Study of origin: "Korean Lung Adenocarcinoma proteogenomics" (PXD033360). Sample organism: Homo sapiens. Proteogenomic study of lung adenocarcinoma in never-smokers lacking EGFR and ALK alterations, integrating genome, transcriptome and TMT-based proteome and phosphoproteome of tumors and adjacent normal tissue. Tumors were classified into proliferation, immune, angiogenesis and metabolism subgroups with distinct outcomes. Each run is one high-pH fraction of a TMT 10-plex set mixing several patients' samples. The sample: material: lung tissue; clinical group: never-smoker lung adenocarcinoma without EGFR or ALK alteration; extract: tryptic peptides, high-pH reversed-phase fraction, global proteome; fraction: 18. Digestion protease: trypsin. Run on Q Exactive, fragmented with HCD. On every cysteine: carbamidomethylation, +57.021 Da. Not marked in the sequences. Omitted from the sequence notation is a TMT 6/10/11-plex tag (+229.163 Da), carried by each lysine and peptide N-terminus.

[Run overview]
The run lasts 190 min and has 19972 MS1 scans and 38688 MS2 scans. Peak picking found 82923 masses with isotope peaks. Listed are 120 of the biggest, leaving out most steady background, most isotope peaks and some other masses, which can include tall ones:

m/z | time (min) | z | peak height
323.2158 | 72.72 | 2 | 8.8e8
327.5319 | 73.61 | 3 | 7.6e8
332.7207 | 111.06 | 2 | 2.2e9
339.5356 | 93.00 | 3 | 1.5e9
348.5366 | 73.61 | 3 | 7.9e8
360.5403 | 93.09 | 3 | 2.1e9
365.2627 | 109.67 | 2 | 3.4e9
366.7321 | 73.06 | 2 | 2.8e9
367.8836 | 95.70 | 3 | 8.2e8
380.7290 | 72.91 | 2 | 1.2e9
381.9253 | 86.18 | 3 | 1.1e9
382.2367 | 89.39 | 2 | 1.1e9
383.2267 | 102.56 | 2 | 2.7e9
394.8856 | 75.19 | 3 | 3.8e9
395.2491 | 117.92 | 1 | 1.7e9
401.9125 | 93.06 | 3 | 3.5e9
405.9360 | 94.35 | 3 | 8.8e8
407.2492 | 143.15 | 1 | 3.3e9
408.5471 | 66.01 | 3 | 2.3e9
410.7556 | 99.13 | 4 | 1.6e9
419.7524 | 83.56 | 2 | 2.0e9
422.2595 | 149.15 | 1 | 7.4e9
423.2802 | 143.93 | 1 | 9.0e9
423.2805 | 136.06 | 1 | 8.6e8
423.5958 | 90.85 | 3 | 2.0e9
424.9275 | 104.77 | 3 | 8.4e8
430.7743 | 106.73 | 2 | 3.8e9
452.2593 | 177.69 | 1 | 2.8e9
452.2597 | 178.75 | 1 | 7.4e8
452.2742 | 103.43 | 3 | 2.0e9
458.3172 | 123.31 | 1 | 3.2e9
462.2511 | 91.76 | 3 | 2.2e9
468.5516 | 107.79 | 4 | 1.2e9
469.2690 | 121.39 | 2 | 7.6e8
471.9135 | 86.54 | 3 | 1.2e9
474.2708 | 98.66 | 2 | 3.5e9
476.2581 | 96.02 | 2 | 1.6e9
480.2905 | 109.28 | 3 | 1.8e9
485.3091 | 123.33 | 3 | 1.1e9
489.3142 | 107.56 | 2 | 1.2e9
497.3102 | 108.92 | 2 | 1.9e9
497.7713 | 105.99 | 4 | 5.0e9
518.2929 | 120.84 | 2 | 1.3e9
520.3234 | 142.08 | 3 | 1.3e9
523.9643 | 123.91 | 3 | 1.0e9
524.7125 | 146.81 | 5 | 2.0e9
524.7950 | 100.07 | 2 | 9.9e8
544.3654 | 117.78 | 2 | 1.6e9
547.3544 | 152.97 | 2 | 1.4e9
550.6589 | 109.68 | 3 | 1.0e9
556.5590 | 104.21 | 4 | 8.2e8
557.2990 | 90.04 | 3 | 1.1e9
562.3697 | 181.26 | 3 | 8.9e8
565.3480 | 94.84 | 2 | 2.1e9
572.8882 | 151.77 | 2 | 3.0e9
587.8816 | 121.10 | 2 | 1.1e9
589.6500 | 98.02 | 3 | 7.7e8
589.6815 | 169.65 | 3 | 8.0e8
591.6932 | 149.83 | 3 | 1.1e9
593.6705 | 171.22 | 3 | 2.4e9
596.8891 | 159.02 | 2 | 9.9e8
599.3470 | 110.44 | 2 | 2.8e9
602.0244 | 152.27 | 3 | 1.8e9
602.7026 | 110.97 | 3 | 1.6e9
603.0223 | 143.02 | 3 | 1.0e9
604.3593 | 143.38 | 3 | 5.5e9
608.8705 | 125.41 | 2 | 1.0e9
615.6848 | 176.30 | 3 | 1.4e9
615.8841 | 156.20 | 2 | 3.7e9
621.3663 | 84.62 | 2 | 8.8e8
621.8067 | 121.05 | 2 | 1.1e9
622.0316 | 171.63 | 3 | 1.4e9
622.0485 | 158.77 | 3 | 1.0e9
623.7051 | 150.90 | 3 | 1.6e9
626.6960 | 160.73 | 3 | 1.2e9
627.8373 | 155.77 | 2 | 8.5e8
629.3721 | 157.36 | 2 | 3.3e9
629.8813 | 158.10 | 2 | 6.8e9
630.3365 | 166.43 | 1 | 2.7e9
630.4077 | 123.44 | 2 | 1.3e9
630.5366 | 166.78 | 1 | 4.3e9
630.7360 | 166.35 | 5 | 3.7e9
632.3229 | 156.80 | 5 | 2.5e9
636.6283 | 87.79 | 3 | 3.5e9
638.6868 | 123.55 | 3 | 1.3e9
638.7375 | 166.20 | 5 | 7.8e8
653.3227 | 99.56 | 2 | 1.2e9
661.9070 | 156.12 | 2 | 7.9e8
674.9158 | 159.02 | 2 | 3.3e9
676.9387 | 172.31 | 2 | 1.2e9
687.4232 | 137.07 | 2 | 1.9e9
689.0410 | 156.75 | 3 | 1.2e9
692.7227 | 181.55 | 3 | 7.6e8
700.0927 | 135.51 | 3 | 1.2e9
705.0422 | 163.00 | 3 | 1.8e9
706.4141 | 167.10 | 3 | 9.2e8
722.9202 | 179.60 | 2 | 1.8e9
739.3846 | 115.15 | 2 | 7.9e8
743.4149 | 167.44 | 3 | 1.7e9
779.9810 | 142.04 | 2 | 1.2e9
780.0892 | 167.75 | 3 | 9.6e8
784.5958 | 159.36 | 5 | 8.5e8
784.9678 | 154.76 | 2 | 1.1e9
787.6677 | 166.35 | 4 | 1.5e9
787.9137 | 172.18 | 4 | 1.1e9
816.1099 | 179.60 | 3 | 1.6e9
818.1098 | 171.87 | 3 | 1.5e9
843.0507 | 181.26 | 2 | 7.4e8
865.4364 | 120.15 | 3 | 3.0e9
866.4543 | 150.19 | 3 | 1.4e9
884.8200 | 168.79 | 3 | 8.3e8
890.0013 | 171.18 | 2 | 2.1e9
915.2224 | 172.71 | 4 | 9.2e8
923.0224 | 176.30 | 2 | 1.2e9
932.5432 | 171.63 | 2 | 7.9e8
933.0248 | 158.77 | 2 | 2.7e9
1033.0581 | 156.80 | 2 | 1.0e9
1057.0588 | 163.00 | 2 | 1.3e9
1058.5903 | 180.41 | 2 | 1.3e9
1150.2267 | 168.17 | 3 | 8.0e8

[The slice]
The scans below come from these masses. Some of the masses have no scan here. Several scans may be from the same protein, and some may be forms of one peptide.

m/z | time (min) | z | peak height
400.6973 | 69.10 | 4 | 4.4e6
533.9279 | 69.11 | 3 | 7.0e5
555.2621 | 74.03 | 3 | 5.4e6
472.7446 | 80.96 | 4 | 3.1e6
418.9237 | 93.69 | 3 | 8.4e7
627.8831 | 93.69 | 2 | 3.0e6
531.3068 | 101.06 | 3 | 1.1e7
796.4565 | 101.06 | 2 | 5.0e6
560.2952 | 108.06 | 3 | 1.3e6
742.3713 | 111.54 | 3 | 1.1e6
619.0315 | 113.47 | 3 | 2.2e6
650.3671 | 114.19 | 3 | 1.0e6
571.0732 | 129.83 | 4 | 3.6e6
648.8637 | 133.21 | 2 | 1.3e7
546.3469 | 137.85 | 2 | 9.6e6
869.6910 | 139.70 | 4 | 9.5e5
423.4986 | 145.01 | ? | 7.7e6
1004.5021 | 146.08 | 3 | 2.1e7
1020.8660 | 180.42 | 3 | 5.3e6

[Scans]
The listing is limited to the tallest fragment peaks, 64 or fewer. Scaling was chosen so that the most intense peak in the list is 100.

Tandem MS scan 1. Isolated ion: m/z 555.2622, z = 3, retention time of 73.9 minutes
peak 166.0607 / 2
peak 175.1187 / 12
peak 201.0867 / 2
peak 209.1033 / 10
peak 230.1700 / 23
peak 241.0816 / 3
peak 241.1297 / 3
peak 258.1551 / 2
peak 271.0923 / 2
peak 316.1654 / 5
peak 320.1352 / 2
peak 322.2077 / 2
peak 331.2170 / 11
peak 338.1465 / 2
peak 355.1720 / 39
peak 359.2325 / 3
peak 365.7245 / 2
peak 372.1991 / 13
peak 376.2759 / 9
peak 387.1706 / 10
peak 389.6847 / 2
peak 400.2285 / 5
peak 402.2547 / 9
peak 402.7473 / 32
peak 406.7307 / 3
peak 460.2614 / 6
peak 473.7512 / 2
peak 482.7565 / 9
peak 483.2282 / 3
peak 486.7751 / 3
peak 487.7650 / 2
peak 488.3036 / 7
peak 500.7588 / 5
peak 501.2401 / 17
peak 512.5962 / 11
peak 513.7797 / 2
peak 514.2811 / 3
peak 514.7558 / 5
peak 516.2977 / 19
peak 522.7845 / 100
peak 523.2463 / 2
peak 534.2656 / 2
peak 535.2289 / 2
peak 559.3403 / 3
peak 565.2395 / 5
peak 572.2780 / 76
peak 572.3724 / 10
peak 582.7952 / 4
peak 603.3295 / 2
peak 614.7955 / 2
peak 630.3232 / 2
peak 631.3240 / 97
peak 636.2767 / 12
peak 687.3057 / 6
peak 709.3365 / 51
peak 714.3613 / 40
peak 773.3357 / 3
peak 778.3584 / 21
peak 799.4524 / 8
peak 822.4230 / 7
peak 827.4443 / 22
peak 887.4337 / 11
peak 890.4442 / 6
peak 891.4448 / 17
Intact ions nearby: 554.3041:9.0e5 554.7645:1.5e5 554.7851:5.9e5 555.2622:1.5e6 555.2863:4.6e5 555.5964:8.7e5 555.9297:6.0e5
ID: TANDM[Oxidation]IHAENM[Oxidation]R - 99%
Peaks accounted for:
y1+	175.1187
cleaved tag	230.1700
y2-CH4SO+	258.1551
int. HAE-H2O	320.1352
b1+	331.2170
int. HAE	338.1465
y6-CH4SO++	355.1720
y3-CH4SO+	372.1991
y6++	387.1706
b2+	402.2547
a3+	488.3036
y4-CH4SO+	501.2401
b7++	514.7558
b3+	516.2977
y4+	565.2395
y5-CH4SO+	572.2780
a4+	603.3295
b9++	614.7955
b4+	631.3240
y5+	636.2767
y6-CH4SO+	709.3365
b5-CH4SO+	714.3613
y6+	773.3357
b5+	778.3584
y7-CH4SO+	822.4230
b6-CH4SO+	827.4443
b6+	891.4448

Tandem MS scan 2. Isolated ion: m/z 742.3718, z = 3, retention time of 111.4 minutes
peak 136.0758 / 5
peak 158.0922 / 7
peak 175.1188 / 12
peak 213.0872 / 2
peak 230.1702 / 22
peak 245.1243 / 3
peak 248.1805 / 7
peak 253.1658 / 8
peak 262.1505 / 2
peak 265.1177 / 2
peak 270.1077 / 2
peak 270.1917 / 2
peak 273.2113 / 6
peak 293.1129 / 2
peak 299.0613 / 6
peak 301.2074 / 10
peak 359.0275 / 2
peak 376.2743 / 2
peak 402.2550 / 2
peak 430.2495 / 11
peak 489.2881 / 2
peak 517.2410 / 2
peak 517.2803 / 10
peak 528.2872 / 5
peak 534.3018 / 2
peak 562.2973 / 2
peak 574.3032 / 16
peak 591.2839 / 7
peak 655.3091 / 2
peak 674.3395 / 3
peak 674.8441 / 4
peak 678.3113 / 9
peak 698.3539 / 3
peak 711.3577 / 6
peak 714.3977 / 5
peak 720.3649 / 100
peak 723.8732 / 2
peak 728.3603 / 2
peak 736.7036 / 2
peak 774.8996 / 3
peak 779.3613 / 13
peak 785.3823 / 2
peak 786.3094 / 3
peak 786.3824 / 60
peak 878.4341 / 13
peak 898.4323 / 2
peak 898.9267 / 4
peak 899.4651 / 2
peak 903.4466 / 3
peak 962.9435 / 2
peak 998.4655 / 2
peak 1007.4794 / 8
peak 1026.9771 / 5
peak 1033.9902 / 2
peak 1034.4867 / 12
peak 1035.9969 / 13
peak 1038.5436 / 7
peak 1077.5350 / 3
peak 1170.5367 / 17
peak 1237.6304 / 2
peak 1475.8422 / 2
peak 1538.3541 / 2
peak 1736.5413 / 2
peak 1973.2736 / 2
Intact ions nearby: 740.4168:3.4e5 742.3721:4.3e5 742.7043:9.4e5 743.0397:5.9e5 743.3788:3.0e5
ID: AESGPDLRYEVTSGGGGTSR - 99%
Peaks accounted for:
Imm-Y	136.0758
y1-NH3+	158.0922
y1+	175.1188
int. PD	213.0872
cleaved tag	230.1702
y2-NH3+	245.1243
y2+	262.1505
int. YE-CO	265.1177
int. GPD	270.1077
int. LR	270.1917
a1+	273.2113
int. YE	293.1129
b1+	301.2074
a2+	402.2550
b2+	430.2495
a3+	489.2881
y6-NH3+	517.2410
b3+	517.2803
b8++	528.2872
int. LRYE	562.2973
b4+	574.3032
y7+	591.2839
y13-NH3++	655.3091
b10++	674.3395
b10++ 13C	674.8441
y8+	678.3113
y14-H2O++	711.3577
y14++	720.3649
b11++	723.8732
y9+	779.3613
b6+	786.3824
y10+	878.4341
y18++	898.4323
y18++ 13C	898.9267
b7+	899.4651
b16++	903.4466
y19++	962.9435
y11+	1007.4794
b8-NH3+	1038.5436
y12+	1170.5367

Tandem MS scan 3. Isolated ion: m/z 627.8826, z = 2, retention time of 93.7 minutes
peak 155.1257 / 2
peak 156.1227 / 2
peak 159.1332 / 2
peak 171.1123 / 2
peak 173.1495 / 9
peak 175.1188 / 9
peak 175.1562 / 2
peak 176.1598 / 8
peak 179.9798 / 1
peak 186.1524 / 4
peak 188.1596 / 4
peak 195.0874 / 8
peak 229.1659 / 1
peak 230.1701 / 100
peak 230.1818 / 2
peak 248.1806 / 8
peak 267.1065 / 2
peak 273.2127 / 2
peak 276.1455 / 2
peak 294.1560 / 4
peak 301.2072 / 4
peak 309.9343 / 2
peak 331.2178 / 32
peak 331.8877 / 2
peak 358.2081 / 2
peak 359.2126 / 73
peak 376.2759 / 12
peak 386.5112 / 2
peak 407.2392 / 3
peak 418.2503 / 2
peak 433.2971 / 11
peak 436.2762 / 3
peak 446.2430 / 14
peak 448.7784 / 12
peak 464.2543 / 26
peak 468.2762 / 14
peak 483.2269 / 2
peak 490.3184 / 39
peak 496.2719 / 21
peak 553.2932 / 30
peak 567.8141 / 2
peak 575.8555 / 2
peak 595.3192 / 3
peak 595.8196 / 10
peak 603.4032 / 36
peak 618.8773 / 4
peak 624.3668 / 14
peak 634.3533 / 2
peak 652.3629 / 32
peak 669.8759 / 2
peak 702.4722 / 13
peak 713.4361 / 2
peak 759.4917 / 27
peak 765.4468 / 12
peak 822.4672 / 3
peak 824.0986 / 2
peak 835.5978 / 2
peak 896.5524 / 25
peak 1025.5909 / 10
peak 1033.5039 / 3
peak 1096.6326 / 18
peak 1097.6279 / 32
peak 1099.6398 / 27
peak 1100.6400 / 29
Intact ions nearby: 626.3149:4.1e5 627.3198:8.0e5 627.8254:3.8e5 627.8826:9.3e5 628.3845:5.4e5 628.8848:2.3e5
ID: EHGVLGGK - 99%
Peaks accounted for:
int. LG	171.1123
int. HG	195.0874
cleaved tag	230.1701
int. HGV	294.1560
a1+	331.2178
b1+	359.2126
y1+	376.2759
int. HGVL	407.2392
y2+	433.2971
y7++	448.7784
a2+	468.2762
y3+	490.3184
b2+	496.2719
b3+	553.2932
y4+	603.4032
precursor-H2O++	618.8773
a4+	624.3668
b4-H2O+	634.3533
b4+	652.3629
y5+	702.4722
y6+	759.4917
b5+	765.4468
b6+	822.4672
y7+	896.5524

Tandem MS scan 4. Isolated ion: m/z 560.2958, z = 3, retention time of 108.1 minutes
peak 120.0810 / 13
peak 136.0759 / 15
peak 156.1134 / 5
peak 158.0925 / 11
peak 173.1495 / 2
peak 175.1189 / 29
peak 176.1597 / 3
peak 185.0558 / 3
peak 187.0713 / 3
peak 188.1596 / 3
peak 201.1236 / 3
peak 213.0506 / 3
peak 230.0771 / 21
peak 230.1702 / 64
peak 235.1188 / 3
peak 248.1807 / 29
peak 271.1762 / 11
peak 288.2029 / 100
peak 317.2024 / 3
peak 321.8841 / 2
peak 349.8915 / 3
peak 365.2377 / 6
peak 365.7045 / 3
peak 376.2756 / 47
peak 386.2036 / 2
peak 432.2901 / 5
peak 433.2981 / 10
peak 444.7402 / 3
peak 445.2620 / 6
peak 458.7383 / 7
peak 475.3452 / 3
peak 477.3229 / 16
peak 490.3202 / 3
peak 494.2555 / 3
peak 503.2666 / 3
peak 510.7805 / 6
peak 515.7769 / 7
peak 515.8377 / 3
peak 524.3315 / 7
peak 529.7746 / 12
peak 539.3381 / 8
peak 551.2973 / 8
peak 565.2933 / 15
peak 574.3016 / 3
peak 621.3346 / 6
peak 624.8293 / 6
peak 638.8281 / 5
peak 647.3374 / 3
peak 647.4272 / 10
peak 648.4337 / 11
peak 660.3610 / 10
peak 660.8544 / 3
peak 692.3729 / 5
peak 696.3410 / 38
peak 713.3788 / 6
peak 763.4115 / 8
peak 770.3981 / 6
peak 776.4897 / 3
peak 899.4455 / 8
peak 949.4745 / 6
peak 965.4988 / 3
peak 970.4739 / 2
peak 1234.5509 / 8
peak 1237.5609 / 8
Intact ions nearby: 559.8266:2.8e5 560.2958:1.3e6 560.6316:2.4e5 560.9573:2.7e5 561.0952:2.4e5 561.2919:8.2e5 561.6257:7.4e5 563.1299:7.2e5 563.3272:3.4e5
ID: SQERGEAAAFDLR - 99%
Peaks accounted for:
Imm-F	120.0810
y1-NH3+	158.0925
y1+	175.1189
int. GE	187.0713
cleaved tag	230.1702
y2-NH3+	271.1762
y2+	288.2029
b1+	317.2024
b4++	365.7045
y3-NH3+	386.2036
b2+	445.2620
b6++	458.7383
b7++	494.2555
b8++	529.7746
b9++	565.2933
b3+	574.3016
y5+	621.3346
b10++	638.8281
y6+	692.3729
b11++	696.3410
b4-NH3+	713.3788
y7+	763.4115
b5-NH3+	770.3981
b6-NH3+	899.4455
y9+	949.4745
b7-NH3+	970.4739

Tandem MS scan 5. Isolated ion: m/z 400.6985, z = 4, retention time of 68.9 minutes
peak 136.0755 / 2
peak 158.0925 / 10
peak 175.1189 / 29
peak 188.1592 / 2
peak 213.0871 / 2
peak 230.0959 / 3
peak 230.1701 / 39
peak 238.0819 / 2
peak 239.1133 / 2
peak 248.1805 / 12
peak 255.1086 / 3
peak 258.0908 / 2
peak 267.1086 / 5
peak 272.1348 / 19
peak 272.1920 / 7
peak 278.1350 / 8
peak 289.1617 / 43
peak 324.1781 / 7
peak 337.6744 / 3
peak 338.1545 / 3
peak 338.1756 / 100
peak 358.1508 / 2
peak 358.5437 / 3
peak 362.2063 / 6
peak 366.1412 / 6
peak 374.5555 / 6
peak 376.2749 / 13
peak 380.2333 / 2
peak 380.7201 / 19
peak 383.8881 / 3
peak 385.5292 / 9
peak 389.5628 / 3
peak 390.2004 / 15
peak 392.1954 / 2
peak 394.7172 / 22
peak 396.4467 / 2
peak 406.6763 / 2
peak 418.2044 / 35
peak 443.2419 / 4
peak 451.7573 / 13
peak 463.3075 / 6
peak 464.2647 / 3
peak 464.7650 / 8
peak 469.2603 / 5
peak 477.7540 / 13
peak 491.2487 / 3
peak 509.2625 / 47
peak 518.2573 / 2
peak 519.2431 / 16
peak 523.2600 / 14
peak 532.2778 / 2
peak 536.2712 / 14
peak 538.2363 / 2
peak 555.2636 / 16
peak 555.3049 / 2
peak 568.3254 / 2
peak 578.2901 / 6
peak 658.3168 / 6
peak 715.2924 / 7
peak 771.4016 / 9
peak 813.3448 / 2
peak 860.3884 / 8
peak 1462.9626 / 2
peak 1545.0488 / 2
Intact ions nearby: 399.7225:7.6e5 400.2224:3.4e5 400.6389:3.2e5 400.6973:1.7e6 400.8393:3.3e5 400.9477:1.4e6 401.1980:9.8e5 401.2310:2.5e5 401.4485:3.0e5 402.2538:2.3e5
ID: CERLPCHENR - 99%
Peaks accounted for:
y1-NH3+	158.0925
y1+	175.1189
int. PC-CO	230.0959
cleaved tag	230.1701
int. HE-CO	239.1133
int. PC	258.0908
int. HE	267.1086
y2-NH3+	272.1348
y4++	278.1350
y2+	289.1617
b3++	338.1756
y5++	358.1508
a1+	362.2063
b1+	390.2004
b4++	394.7172
y6++	406.6763
y3+	418.2044
b5++	443.2419
a2+	491.2487
b2+	519.2431
b6++	523.2600
y4-NH3+	538.2363
y4+	555.2636
b3-NH3+	658.3168
y5+	715.2924
b4-NH3+	771.4016

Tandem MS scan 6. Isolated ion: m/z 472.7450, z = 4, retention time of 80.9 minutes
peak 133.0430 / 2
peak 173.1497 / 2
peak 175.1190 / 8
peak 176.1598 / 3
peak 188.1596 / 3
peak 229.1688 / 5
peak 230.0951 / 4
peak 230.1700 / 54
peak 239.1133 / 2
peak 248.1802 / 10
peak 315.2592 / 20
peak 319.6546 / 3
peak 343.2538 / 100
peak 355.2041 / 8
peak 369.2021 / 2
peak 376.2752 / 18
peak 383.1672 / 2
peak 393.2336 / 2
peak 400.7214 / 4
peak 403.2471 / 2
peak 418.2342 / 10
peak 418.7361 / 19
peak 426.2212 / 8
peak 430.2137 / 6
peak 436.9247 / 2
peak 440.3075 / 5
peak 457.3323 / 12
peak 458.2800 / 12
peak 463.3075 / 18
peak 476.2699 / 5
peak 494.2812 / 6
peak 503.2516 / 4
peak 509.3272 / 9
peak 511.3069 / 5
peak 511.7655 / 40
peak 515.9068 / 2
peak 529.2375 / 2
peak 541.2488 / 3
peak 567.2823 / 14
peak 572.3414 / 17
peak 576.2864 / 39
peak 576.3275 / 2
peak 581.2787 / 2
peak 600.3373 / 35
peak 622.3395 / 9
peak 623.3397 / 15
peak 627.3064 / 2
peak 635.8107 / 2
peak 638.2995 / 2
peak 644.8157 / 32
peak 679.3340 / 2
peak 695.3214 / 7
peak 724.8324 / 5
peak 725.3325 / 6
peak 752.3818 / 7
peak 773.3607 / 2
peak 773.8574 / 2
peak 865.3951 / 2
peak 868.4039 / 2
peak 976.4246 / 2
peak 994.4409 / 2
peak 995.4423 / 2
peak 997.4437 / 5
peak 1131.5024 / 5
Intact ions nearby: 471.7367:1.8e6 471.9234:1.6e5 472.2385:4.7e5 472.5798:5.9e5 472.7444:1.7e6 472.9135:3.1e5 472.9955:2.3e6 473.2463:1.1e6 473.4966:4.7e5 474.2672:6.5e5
ID: LPCHENRECSK - 99%
Peaks accounted for:
Imm-C(cam)	133.0430
cleaved tag	230.1700
a1+	315.2592
b1+	343.2538
b4++	369.2021
y1+	376.2752
y8+++	430.2137
b2+	440.3075
y2+	463.3075
y6-NH3++	503.2516
y6++	511.7655
y10+++	515.9068
int. ENRE	529.2375
y7-H2O++	567.2823
a3+	572.3414
y7++	576.2864
b3+	600.3373
y3+	623.3397
y8-H2O++	635.8107
y8++	644.8157
y9++	724.8324
y9++ 13C	725.3325
y4+	752.3818
y10++	773.3607
y10++ 13C	773.8574

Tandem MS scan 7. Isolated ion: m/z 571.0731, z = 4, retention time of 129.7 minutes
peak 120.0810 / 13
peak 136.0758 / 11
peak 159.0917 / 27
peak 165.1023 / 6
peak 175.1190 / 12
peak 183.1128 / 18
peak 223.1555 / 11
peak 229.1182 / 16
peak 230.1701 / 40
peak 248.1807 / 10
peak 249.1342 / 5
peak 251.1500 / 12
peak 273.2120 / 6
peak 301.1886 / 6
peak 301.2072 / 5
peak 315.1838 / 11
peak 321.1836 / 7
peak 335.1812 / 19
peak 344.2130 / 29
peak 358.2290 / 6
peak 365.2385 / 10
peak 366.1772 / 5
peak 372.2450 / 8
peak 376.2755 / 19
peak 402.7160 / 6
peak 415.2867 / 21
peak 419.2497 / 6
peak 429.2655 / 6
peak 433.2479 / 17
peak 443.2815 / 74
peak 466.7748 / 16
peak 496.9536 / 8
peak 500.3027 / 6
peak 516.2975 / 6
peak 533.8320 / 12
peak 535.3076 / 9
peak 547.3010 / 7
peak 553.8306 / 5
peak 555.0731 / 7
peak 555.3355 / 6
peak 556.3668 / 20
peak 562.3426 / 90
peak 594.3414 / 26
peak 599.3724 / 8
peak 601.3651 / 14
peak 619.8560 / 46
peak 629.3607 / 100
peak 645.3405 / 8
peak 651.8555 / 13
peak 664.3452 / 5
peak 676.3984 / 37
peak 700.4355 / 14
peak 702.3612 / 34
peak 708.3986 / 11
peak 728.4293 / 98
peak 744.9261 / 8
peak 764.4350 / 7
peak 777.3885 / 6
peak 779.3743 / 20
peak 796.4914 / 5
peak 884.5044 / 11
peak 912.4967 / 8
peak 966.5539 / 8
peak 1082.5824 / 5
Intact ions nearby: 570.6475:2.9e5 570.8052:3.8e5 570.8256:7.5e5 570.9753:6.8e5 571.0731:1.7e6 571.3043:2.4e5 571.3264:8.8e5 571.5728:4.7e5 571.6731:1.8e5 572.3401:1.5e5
ID: NVWVHLDGP[Oxidation]GVTRPMK picked at isotope +1 - 60% or NVWVHLDGPGVTRPM[Oxidation]K picked at isotope +1 - 30%
Peaks accounted for (top candidate):
Imm-W	159.0917
int. HL-CO	223.1555
int. LD	229.1182
cleaved tag	230.1701
int. HL	251.1500
b1+	344.2130
int. HLD	366.1772
y1+	376.2755
a2+	415.2867
b5++	433.2479
b2+	443.2815
y7-H2O++	500.3027
b7++	547.3010
y9++	594.3414
a3+	601.3651
b3+	629.3607
y10++	651.8555
a4+	700.4355
y11++	708.3986
b4+	728.4293

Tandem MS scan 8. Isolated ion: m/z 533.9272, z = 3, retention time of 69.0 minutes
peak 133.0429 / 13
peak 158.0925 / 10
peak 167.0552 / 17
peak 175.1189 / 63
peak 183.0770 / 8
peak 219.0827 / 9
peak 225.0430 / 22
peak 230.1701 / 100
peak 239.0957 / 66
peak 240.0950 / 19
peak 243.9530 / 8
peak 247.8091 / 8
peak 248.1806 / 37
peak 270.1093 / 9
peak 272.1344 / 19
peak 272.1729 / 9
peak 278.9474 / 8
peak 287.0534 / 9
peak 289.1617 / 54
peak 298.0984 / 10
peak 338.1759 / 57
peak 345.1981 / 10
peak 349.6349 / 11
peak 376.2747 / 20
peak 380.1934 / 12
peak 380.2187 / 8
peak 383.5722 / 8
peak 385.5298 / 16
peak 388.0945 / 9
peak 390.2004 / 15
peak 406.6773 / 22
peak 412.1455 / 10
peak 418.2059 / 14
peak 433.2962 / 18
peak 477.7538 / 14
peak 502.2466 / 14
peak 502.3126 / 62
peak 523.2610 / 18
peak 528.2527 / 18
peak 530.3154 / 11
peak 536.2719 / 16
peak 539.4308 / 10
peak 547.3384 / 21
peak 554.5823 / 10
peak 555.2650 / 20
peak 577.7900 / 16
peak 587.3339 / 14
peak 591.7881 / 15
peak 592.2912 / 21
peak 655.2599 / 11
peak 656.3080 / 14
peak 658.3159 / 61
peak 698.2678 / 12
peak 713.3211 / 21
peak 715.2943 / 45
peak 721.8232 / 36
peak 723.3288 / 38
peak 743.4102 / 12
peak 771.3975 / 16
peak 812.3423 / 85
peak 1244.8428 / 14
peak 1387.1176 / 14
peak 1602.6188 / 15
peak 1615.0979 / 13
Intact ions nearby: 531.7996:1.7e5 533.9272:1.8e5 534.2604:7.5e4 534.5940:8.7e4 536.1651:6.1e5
Same neutral mass as scan 5, at another charge and at about the same time. Shared peaks include scan 5's b3++, b6++, y1+, y2+, y3+, y4+, y5+ and y6++.
ID: CERLPCHENR - 99%
Peaks accounted for:
Imm-C(cam)	133.0429
y1-NH3+	158.0925
y1+	175.1189
cleaved tag	230.1701
y2-NH3+	272.1344
y2+	289.1617
int. CH	298.0984
b3++	338.1759
y5-NH3++	349.6349
b1+	390.2004
y6++	406.6773
y3+	418.2059
b6++	523.2610
precursor-NH3+++	528.2527
y4+	555.2650
b7++	591.7881
b7++ 13C	592.2912
b8++	656.3080
b3-NH3+	658.3159
y5-NH3+	698.2678
y5+	715.2943
b4-NH3+	771.3975
y6+	812.3423

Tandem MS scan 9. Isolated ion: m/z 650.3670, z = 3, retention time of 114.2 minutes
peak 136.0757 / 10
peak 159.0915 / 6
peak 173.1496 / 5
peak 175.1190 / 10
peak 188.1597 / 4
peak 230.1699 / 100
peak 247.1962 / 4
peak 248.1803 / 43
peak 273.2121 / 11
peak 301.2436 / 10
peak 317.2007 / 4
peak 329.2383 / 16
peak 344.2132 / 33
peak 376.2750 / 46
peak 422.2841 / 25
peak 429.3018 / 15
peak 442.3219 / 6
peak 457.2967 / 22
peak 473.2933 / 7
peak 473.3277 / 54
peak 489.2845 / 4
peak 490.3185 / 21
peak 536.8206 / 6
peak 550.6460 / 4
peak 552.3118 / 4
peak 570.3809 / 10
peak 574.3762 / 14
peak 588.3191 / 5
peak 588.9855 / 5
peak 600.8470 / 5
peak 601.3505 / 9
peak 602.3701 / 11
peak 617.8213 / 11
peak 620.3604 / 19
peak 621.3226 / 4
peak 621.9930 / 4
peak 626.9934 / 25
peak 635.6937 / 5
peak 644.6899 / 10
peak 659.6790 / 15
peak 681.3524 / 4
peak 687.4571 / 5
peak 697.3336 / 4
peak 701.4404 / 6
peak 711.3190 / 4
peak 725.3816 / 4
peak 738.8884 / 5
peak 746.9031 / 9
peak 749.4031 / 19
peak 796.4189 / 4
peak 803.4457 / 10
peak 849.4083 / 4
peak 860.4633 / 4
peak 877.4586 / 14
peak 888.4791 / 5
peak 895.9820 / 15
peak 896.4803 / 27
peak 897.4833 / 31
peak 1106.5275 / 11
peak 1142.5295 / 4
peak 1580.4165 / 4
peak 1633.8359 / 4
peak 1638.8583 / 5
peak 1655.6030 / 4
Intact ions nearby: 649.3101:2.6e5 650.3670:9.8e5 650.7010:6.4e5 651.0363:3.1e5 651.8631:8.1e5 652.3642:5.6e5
ID: NIYEQNDRLTPK - 99%
Peaks accounted for:
Imm-Y	136.0757
cleaved tag	230.1699
b1+	344.2132
y1+	376.2750
y5++	422.2841
a2+	429.3018
b2+	457.2967
y2+	473.3277
y7++	536.8206
y3+	574.3762
y8++	600.8470
b3+	620.3604
precursor-NH3+++	644.6899
y4+	687.4571
b10++	738.8884
y10++	746.9031
b4+	749.4031
y11++	803.4457
b5+	877.4586
b7+	1106.5275

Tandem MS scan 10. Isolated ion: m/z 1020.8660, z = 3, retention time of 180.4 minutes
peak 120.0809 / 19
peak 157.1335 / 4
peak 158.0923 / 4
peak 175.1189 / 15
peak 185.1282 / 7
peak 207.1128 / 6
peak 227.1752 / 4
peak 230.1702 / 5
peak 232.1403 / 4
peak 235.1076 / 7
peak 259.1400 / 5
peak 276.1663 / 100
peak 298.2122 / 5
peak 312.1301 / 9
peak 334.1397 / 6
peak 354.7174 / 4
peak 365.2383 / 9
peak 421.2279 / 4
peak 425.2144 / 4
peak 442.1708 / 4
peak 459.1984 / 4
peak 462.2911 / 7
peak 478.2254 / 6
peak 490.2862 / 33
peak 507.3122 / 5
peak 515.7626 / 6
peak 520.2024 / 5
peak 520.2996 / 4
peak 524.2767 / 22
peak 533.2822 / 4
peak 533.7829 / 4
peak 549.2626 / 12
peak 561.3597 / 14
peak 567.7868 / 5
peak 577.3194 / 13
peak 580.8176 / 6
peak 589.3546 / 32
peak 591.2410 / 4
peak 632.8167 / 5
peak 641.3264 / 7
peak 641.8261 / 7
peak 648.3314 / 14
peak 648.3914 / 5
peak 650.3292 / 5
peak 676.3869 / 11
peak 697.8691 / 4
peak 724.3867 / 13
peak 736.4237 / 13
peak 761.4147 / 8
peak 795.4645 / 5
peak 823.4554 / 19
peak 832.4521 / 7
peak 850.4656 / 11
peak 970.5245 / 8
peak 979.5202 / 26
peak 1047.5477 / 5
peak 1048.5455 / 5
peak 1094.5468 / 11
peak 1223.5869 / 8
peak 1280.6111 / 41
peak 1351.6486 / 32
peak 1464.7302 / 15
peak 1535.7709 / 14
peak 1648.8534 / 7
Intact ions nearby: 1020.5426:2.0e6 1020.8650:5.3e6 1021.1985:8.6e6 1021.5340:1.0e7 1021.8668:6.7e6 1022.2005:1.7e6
ID: FSPYVFNGGTILAIAGEDFAIVASDTR - 99%
Peaks accounted for:
Imm-F	120.0809
int. LA-CO	157.1335
y1-NH3+	158.0923
y1+	175.1189
int. LA	185.1282
int. IL	227.1752
cleaved tag	230.1702
y2-NH3+	259.1400
y2+	276.1663
int. ILA	298.2122
int. DFA	334.1397
y4+	478.2254
y5+	549.2626
y6+	648.3314
b4+	724.3867
y7+	761.4147
a5+	795.4645
b5+	823.4554
y8+	832.4521
b6+	970.5245
y9+	979.5202
y10+	1094.5468
y11+	1223.5869
y12+	1280.6111
y13+	1351.6486
y14+	1464.7302
y15+	1535.7709
y16+	1648.8534

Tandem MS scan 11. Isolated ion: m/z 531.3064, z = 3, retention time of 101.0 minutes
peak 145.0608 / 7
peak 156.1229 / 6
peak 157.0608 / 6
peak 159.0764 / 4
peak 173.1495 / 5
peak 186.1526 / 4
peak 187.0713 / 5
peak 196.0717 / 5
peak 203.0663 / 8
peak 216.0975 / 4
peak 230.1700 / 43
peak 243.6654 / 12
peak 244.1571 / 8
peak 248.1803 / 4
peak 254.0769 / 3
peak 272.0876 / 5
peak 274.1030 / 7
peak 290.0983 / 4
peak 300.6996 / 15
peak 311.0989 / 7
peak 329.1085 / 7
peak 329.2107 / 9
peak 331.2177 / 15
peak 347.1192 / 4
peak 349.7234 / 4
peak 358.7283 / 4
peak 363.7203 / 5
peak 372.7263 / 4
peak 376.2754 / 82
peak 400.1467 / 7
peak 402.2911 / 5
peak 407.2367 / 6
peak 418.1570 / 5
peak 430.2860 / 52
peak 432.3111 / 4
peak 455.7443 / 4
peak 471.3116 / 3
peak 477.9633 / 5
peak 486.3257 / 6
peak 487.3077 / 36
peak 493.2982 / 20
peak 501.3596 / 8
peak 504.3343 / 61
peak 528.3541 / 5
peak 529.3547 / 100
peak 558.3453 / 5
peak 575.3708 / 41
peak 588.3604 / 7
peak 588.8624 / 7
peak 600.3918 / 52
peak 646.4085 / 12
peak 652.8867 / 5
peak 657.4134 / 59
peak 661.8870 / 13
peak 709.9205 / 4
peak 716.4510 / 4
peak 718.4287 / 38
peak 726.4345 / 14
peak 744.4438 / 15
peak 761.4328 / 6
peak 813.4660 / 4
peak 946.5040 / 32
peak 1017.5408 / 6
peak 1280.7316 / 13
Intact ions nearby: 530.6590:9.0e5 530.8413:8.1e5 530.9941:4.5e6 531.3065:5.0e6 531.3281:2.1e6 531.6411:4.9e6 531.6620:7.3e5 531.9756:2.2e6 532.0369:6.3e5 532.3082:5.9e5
ID: TVVAGSSDAAQK - 99%
Peaks accounted for:
int. GS	145.0608
int. DA-CO	159.0764
int. DA	187.0713
int. SD	203.0663
int. AGS	216.0975
cleaved tag	230.1700
y2-NH3++	244.1571
int. SSD-H2O	272.0876
int. SDA	274.1030
int. SSD	290.0983
b1+	331.2177
int. GSSD	347.1192
y1+	376.2754
a2+	402.2911
b2+	430.2860
y2-H2O+	486.3257
y2-NH3+	487.3077
a3+	501.3596
y2+	504.3343
b3+	529.3547
y3-NH3+	558.3453
y3+	575.3708
b4+	600.3918
y4+	646.4085
b5+	657.4134
a6+	716.4510
b6-H2O+	726.4345
b6+	744.4438
y5+	761.4328
b7-H2O+	813.4660
b8+	946.5040
b9+	1017.5408

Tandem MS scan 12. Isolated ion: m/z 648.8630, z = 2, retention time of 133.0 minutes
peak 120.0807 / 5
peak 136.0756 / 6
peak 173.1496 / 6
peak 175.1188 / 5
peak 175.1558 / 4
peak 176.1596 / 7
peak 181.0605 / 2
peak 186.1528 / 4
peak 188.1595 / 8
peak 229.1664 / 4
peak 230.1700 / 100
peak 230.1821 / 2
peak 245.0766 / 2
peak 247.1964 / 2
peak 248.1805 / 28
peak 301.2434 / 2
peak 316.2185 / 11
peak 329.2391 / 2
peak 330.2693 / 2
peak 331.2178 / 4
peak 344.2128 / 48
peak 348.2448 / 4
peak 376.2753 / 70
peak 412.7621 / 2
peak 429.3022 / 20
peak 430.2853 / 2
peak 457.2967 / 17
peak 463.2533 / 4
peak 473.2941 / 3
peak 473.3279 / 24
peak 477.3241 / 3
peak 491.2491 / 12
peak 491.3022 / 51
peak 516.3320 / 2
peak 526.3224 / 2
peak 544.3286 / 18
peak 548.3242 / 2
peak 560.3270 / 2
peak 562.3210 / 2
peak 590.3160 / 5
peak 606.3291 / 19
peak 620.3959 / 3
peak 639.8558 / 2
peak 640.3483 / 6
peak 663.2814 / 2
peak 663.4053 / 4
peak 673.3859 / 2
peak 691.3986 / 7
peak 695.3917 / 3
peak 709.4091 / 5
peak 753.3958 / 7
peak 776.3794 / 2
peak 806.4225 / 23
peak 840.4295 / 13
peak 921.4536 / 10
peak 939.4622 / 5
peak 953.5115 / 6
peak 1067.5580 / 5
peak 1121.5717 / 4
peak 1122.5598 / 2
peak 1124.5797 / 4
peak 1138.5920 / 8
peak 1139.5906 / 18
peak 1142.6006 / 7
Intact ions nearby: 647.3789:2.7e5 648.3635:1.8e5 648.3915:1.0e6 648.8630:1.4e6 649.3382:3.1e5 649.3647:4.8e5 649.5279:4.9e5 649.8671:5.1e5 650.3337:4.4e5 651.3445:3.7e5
ID: NISFN[Deamidated]DK - 99%
Peaks accounted for:
Imm-F	120.0807
cleaved tag	230.1700
a1+	316.2185
b1+	344.2128
y1+	376.2753
a2+	429.3022
b2+	457.2967
y2-H2O+	473.2941
y2+	491.3022
a3+	516.3320
b3-H2O+	526.3224
b3+	544.3286
y3+	606.3291
precursor-H2O++	639.8558
precursor-NH3++	640.3483
a4+	663.4053
b4-H2O+	673.3859
b4+	691.3986
y4+	753.3958
b5+	806.4225
y5+	840.4295
b6+	921.4536
y6+	953.5115

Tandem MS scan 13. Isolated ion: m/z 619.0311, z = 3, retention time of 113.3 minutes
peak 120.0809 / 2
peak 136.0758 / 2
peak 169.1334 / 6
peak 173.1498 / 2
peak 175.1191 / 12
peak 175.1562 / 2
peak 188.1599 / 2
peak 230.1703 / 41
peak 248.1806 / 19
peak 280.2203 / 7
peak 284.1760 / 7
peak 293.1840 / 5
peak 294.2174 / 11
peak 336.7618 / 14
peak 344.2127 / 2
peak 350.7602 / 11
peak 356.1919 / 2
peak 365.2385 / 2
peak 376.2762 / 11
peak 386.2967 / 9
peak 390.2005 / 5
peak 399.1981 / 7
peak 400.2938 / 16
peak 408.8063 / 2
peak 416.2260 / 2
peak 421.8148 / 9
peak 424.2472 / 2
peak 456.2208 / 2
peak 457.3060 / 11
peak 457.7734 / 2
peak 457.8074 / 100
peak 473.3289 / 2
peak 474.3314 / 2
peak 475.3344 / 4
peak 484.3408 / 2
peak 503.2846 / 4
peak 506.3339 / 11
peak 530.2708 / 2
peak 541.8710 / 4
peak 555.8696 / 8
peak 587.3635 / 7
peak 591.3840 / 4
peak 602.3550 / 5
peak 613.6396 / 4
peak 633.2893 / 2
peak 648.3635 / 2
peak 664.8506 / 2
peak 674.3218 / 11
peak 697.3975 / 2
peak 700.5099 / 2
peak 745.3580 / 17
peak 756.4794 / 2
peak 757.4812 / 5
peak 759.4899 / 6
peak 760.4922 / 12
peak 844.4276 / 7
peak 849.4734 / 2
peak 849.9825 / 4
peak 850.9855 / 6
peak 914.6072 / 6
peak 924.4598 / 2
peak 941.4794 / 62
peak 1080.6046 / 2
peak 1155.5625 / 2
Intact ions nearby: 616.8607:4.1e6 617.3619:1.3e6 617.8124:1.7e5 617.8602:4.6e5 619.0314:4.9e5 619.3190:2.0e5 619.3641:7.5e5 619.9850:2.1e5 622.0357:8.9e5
ID: KLVDPVAGSGGPGSR - 99%
Peaks accounted for:
y1+	175.1191
cleaved tag	230.1703
b1++	294.2174
b2++	350.7602
y4-NH3+	399.1981
b3++	400.2938
y4+	416.2260
y5-NH3+	456.2208
b4++	457.8074
b5++	506.3339
y6+	530.2708
b6++	555.8696
b7++	591.3840
y8+	674.3218
b2+	700.5099
y9+	745.3580
y10+	844.4276
b4+	914.6072
y11-NH3+	924.4598
y11+	941.4794

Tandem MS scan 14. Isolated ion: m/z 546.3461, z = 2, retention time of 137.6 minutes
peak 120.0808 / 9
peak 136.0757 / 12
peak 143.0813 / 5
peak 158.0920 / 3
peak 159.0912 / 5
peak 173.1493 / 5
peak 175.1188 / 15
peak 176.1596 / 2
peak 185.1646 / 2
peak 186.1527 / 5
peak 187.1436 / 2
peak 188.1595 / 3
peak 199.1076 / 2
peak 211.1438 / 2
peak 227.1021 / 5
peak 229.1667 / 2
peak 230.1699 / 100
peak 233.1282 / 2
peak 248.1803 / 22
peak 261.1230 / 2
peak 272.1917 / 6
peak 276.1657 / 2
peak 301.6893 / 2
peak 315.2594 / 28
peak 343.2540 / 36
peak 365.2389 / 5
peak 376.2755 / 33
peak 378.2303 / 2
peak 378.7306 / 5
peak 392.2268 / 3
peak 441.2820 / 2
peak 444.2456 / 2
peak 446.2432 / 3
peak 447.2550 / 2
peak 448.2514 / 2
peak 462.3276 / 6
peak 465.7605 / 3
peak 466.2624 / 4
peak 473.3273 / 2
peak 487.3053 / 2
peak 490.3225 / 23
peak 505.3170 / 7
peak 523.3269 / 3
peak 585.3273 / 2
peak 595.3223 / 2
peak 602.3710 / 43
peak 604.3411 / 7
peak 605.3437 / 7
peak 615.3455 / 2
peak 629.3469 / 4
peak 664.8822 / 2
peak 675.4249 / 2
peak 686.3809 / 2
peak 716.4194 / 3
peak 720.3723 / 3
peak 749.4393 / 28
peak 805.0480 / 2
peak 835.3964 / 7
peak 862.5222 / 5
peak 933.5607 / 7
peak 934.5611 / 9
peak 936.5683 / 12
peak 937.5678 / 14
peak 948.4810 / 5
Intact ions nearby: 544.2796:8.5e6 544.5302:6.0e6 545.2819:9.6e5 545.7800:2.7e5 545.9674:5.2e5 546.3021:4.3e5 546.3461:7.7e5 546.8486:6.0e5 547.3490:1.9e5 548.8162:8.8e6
ID: not identified

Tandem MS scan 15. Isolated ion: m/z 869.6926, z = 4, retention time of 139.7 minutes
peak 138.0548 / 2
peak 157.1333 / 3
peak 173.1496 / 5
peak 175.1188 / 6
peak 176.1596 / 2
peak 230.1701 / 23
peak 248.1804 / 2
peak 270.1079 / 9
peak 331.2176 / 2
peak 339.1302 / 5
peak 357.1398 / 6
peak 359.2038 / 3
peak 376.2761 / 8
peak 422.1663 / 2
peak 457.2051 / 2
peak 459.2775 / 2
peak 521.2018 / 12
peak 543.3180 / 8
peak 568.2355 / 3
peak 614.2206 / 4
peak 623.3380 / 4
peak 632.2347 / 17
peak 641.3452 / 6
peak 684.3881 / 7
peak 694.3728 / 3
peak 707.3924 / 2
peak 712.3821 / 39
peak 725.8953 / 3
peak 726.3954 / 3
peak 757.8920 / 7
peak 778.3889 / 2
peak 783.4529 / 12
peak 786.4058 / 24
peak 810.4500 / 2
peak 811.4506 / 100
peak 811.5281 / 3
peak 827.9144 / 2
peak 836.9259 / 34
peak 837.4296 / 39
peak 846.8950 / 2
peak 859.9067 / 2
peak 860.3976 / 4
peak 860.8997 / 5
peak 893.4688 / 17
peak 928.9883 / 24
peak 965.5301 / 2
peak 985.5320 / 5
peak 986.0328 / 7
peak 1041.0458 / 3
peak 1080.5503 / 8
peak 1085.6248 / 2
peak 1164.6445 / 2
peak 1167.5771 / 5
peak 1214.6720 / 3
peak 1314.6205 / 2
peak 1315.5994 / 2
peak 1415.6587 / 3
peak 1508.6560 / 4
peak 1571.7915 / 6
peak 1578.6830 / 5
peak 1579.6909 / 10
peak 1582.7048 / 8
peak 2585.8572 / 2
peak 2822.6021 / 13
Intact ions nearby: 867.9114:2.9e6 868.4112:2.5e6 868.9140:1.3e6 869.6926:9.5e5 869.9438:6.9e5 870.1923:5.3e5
ID: M[Oxidation]GPSSAVPGDSM[Oxidation]QLAITGGNEEGFFTTRK - 90%
Peaks accounted for:
cleaved tag	230.1701
int. PGD	270.1079
int. PGDS	357.1398
int. TTR	359.2038
y1+	376.2761
y7++	543.3180
int. PGDSM[Oxidation]Q	632.2347
b5-CH4SO+	641.3452
b6-CH4SO+	712.3821
y11++	757.8920
y12++	786.4058
b7-CH4SO+	811.4506
y13-H2O++	827.9144
y13++	836.9259
y13++ 13C	837.4296
y14++	893.4688
y15++	928.9883
b9-CH4SO+	965.5301
y16++	985.5320
y16++ 13C	986.0328
y17-NH3++	1041.0458
b10-CH4SO+	1080.5503
y7+	1085.6248
b11-CH4SO+	1167.5771
y8+	1214.6720
b12-CH4SO+	1314.6205
y12+	1571.7915

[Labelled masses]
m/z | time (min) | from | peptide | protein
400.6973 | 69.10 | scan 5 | CERLPCHENR | FBLN1
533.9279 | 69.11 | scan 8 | CERLPCHENR | FBLN1
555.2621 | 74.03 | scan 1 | TANDM[Oxidation]IHAENM[Oxidation]R | MSN
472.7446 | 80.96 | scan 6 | LPCHENRECSK | FBLN1
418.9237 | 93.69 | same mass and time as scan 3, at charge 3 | EHGVLGGK | DDAH2
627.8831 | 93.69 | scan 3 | EHGVLGGK | DDAH2
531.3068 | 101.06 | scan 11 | TVVAGSSDAAQK | DDAH2
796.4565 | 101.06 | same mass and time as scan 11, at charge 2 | TVVAGSSDAAQK | DDAH2
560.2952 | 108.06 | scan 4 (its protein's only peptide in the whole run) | SQERGEAAAFDLR | DHRS13 (rests on one peptide)
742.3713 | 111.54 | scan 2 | AESGPDLRYEVTSGGGGTSR | DSP
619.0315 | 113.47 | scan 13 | KLVDPVAGSGGPGSR | CD2BP2
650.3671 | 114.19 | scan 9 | NIYEQNDRLTPK | MSN
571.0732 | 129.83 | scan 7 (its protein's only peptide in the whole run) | NVWVHLDGP[Oxidation]GVTRPMK picked at isotope +1 (site uncertain) | F13A1 (rests on one peptide)
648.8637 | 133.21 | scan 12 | NISFN[Deamidated]DK | MSN (or a close relative)
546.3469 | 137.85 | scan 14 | no label | -
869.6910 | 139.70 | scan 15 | M[Oxidation]GPSSAVPGDSM[Oxidation]QLAITGGNEEGFFTTRK | FBLN1
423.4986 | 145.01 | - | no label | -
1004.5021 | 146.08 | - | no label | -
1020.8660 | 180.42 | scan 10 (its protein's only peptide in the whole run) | FSPYVFNGGTILAIAGEDFAIVASDTR | PSMB1 (rests on one peptide)

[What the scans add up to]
- Scans 1, 9 and 12: 3 peptides of Moesin (MSN, P26038). These scans cover residues 226-237, 247-253 and 539-550 of its 577 residues. 1 of the peptides could also come from a close relative.
- Scans 3 and 11: 2 peptides of Putative hydrolase DDAH2 (DDAH2, O95865). These scans cover residues 44-51 and 183-194 of its 285 residues.
- Scans 5, 6, 8 and 15: 3 peptides of Isoform C of Fibulin-1 (FBLN1, P23142-4). These scans cover residues 568-581 and 606-634 of its 683 residues.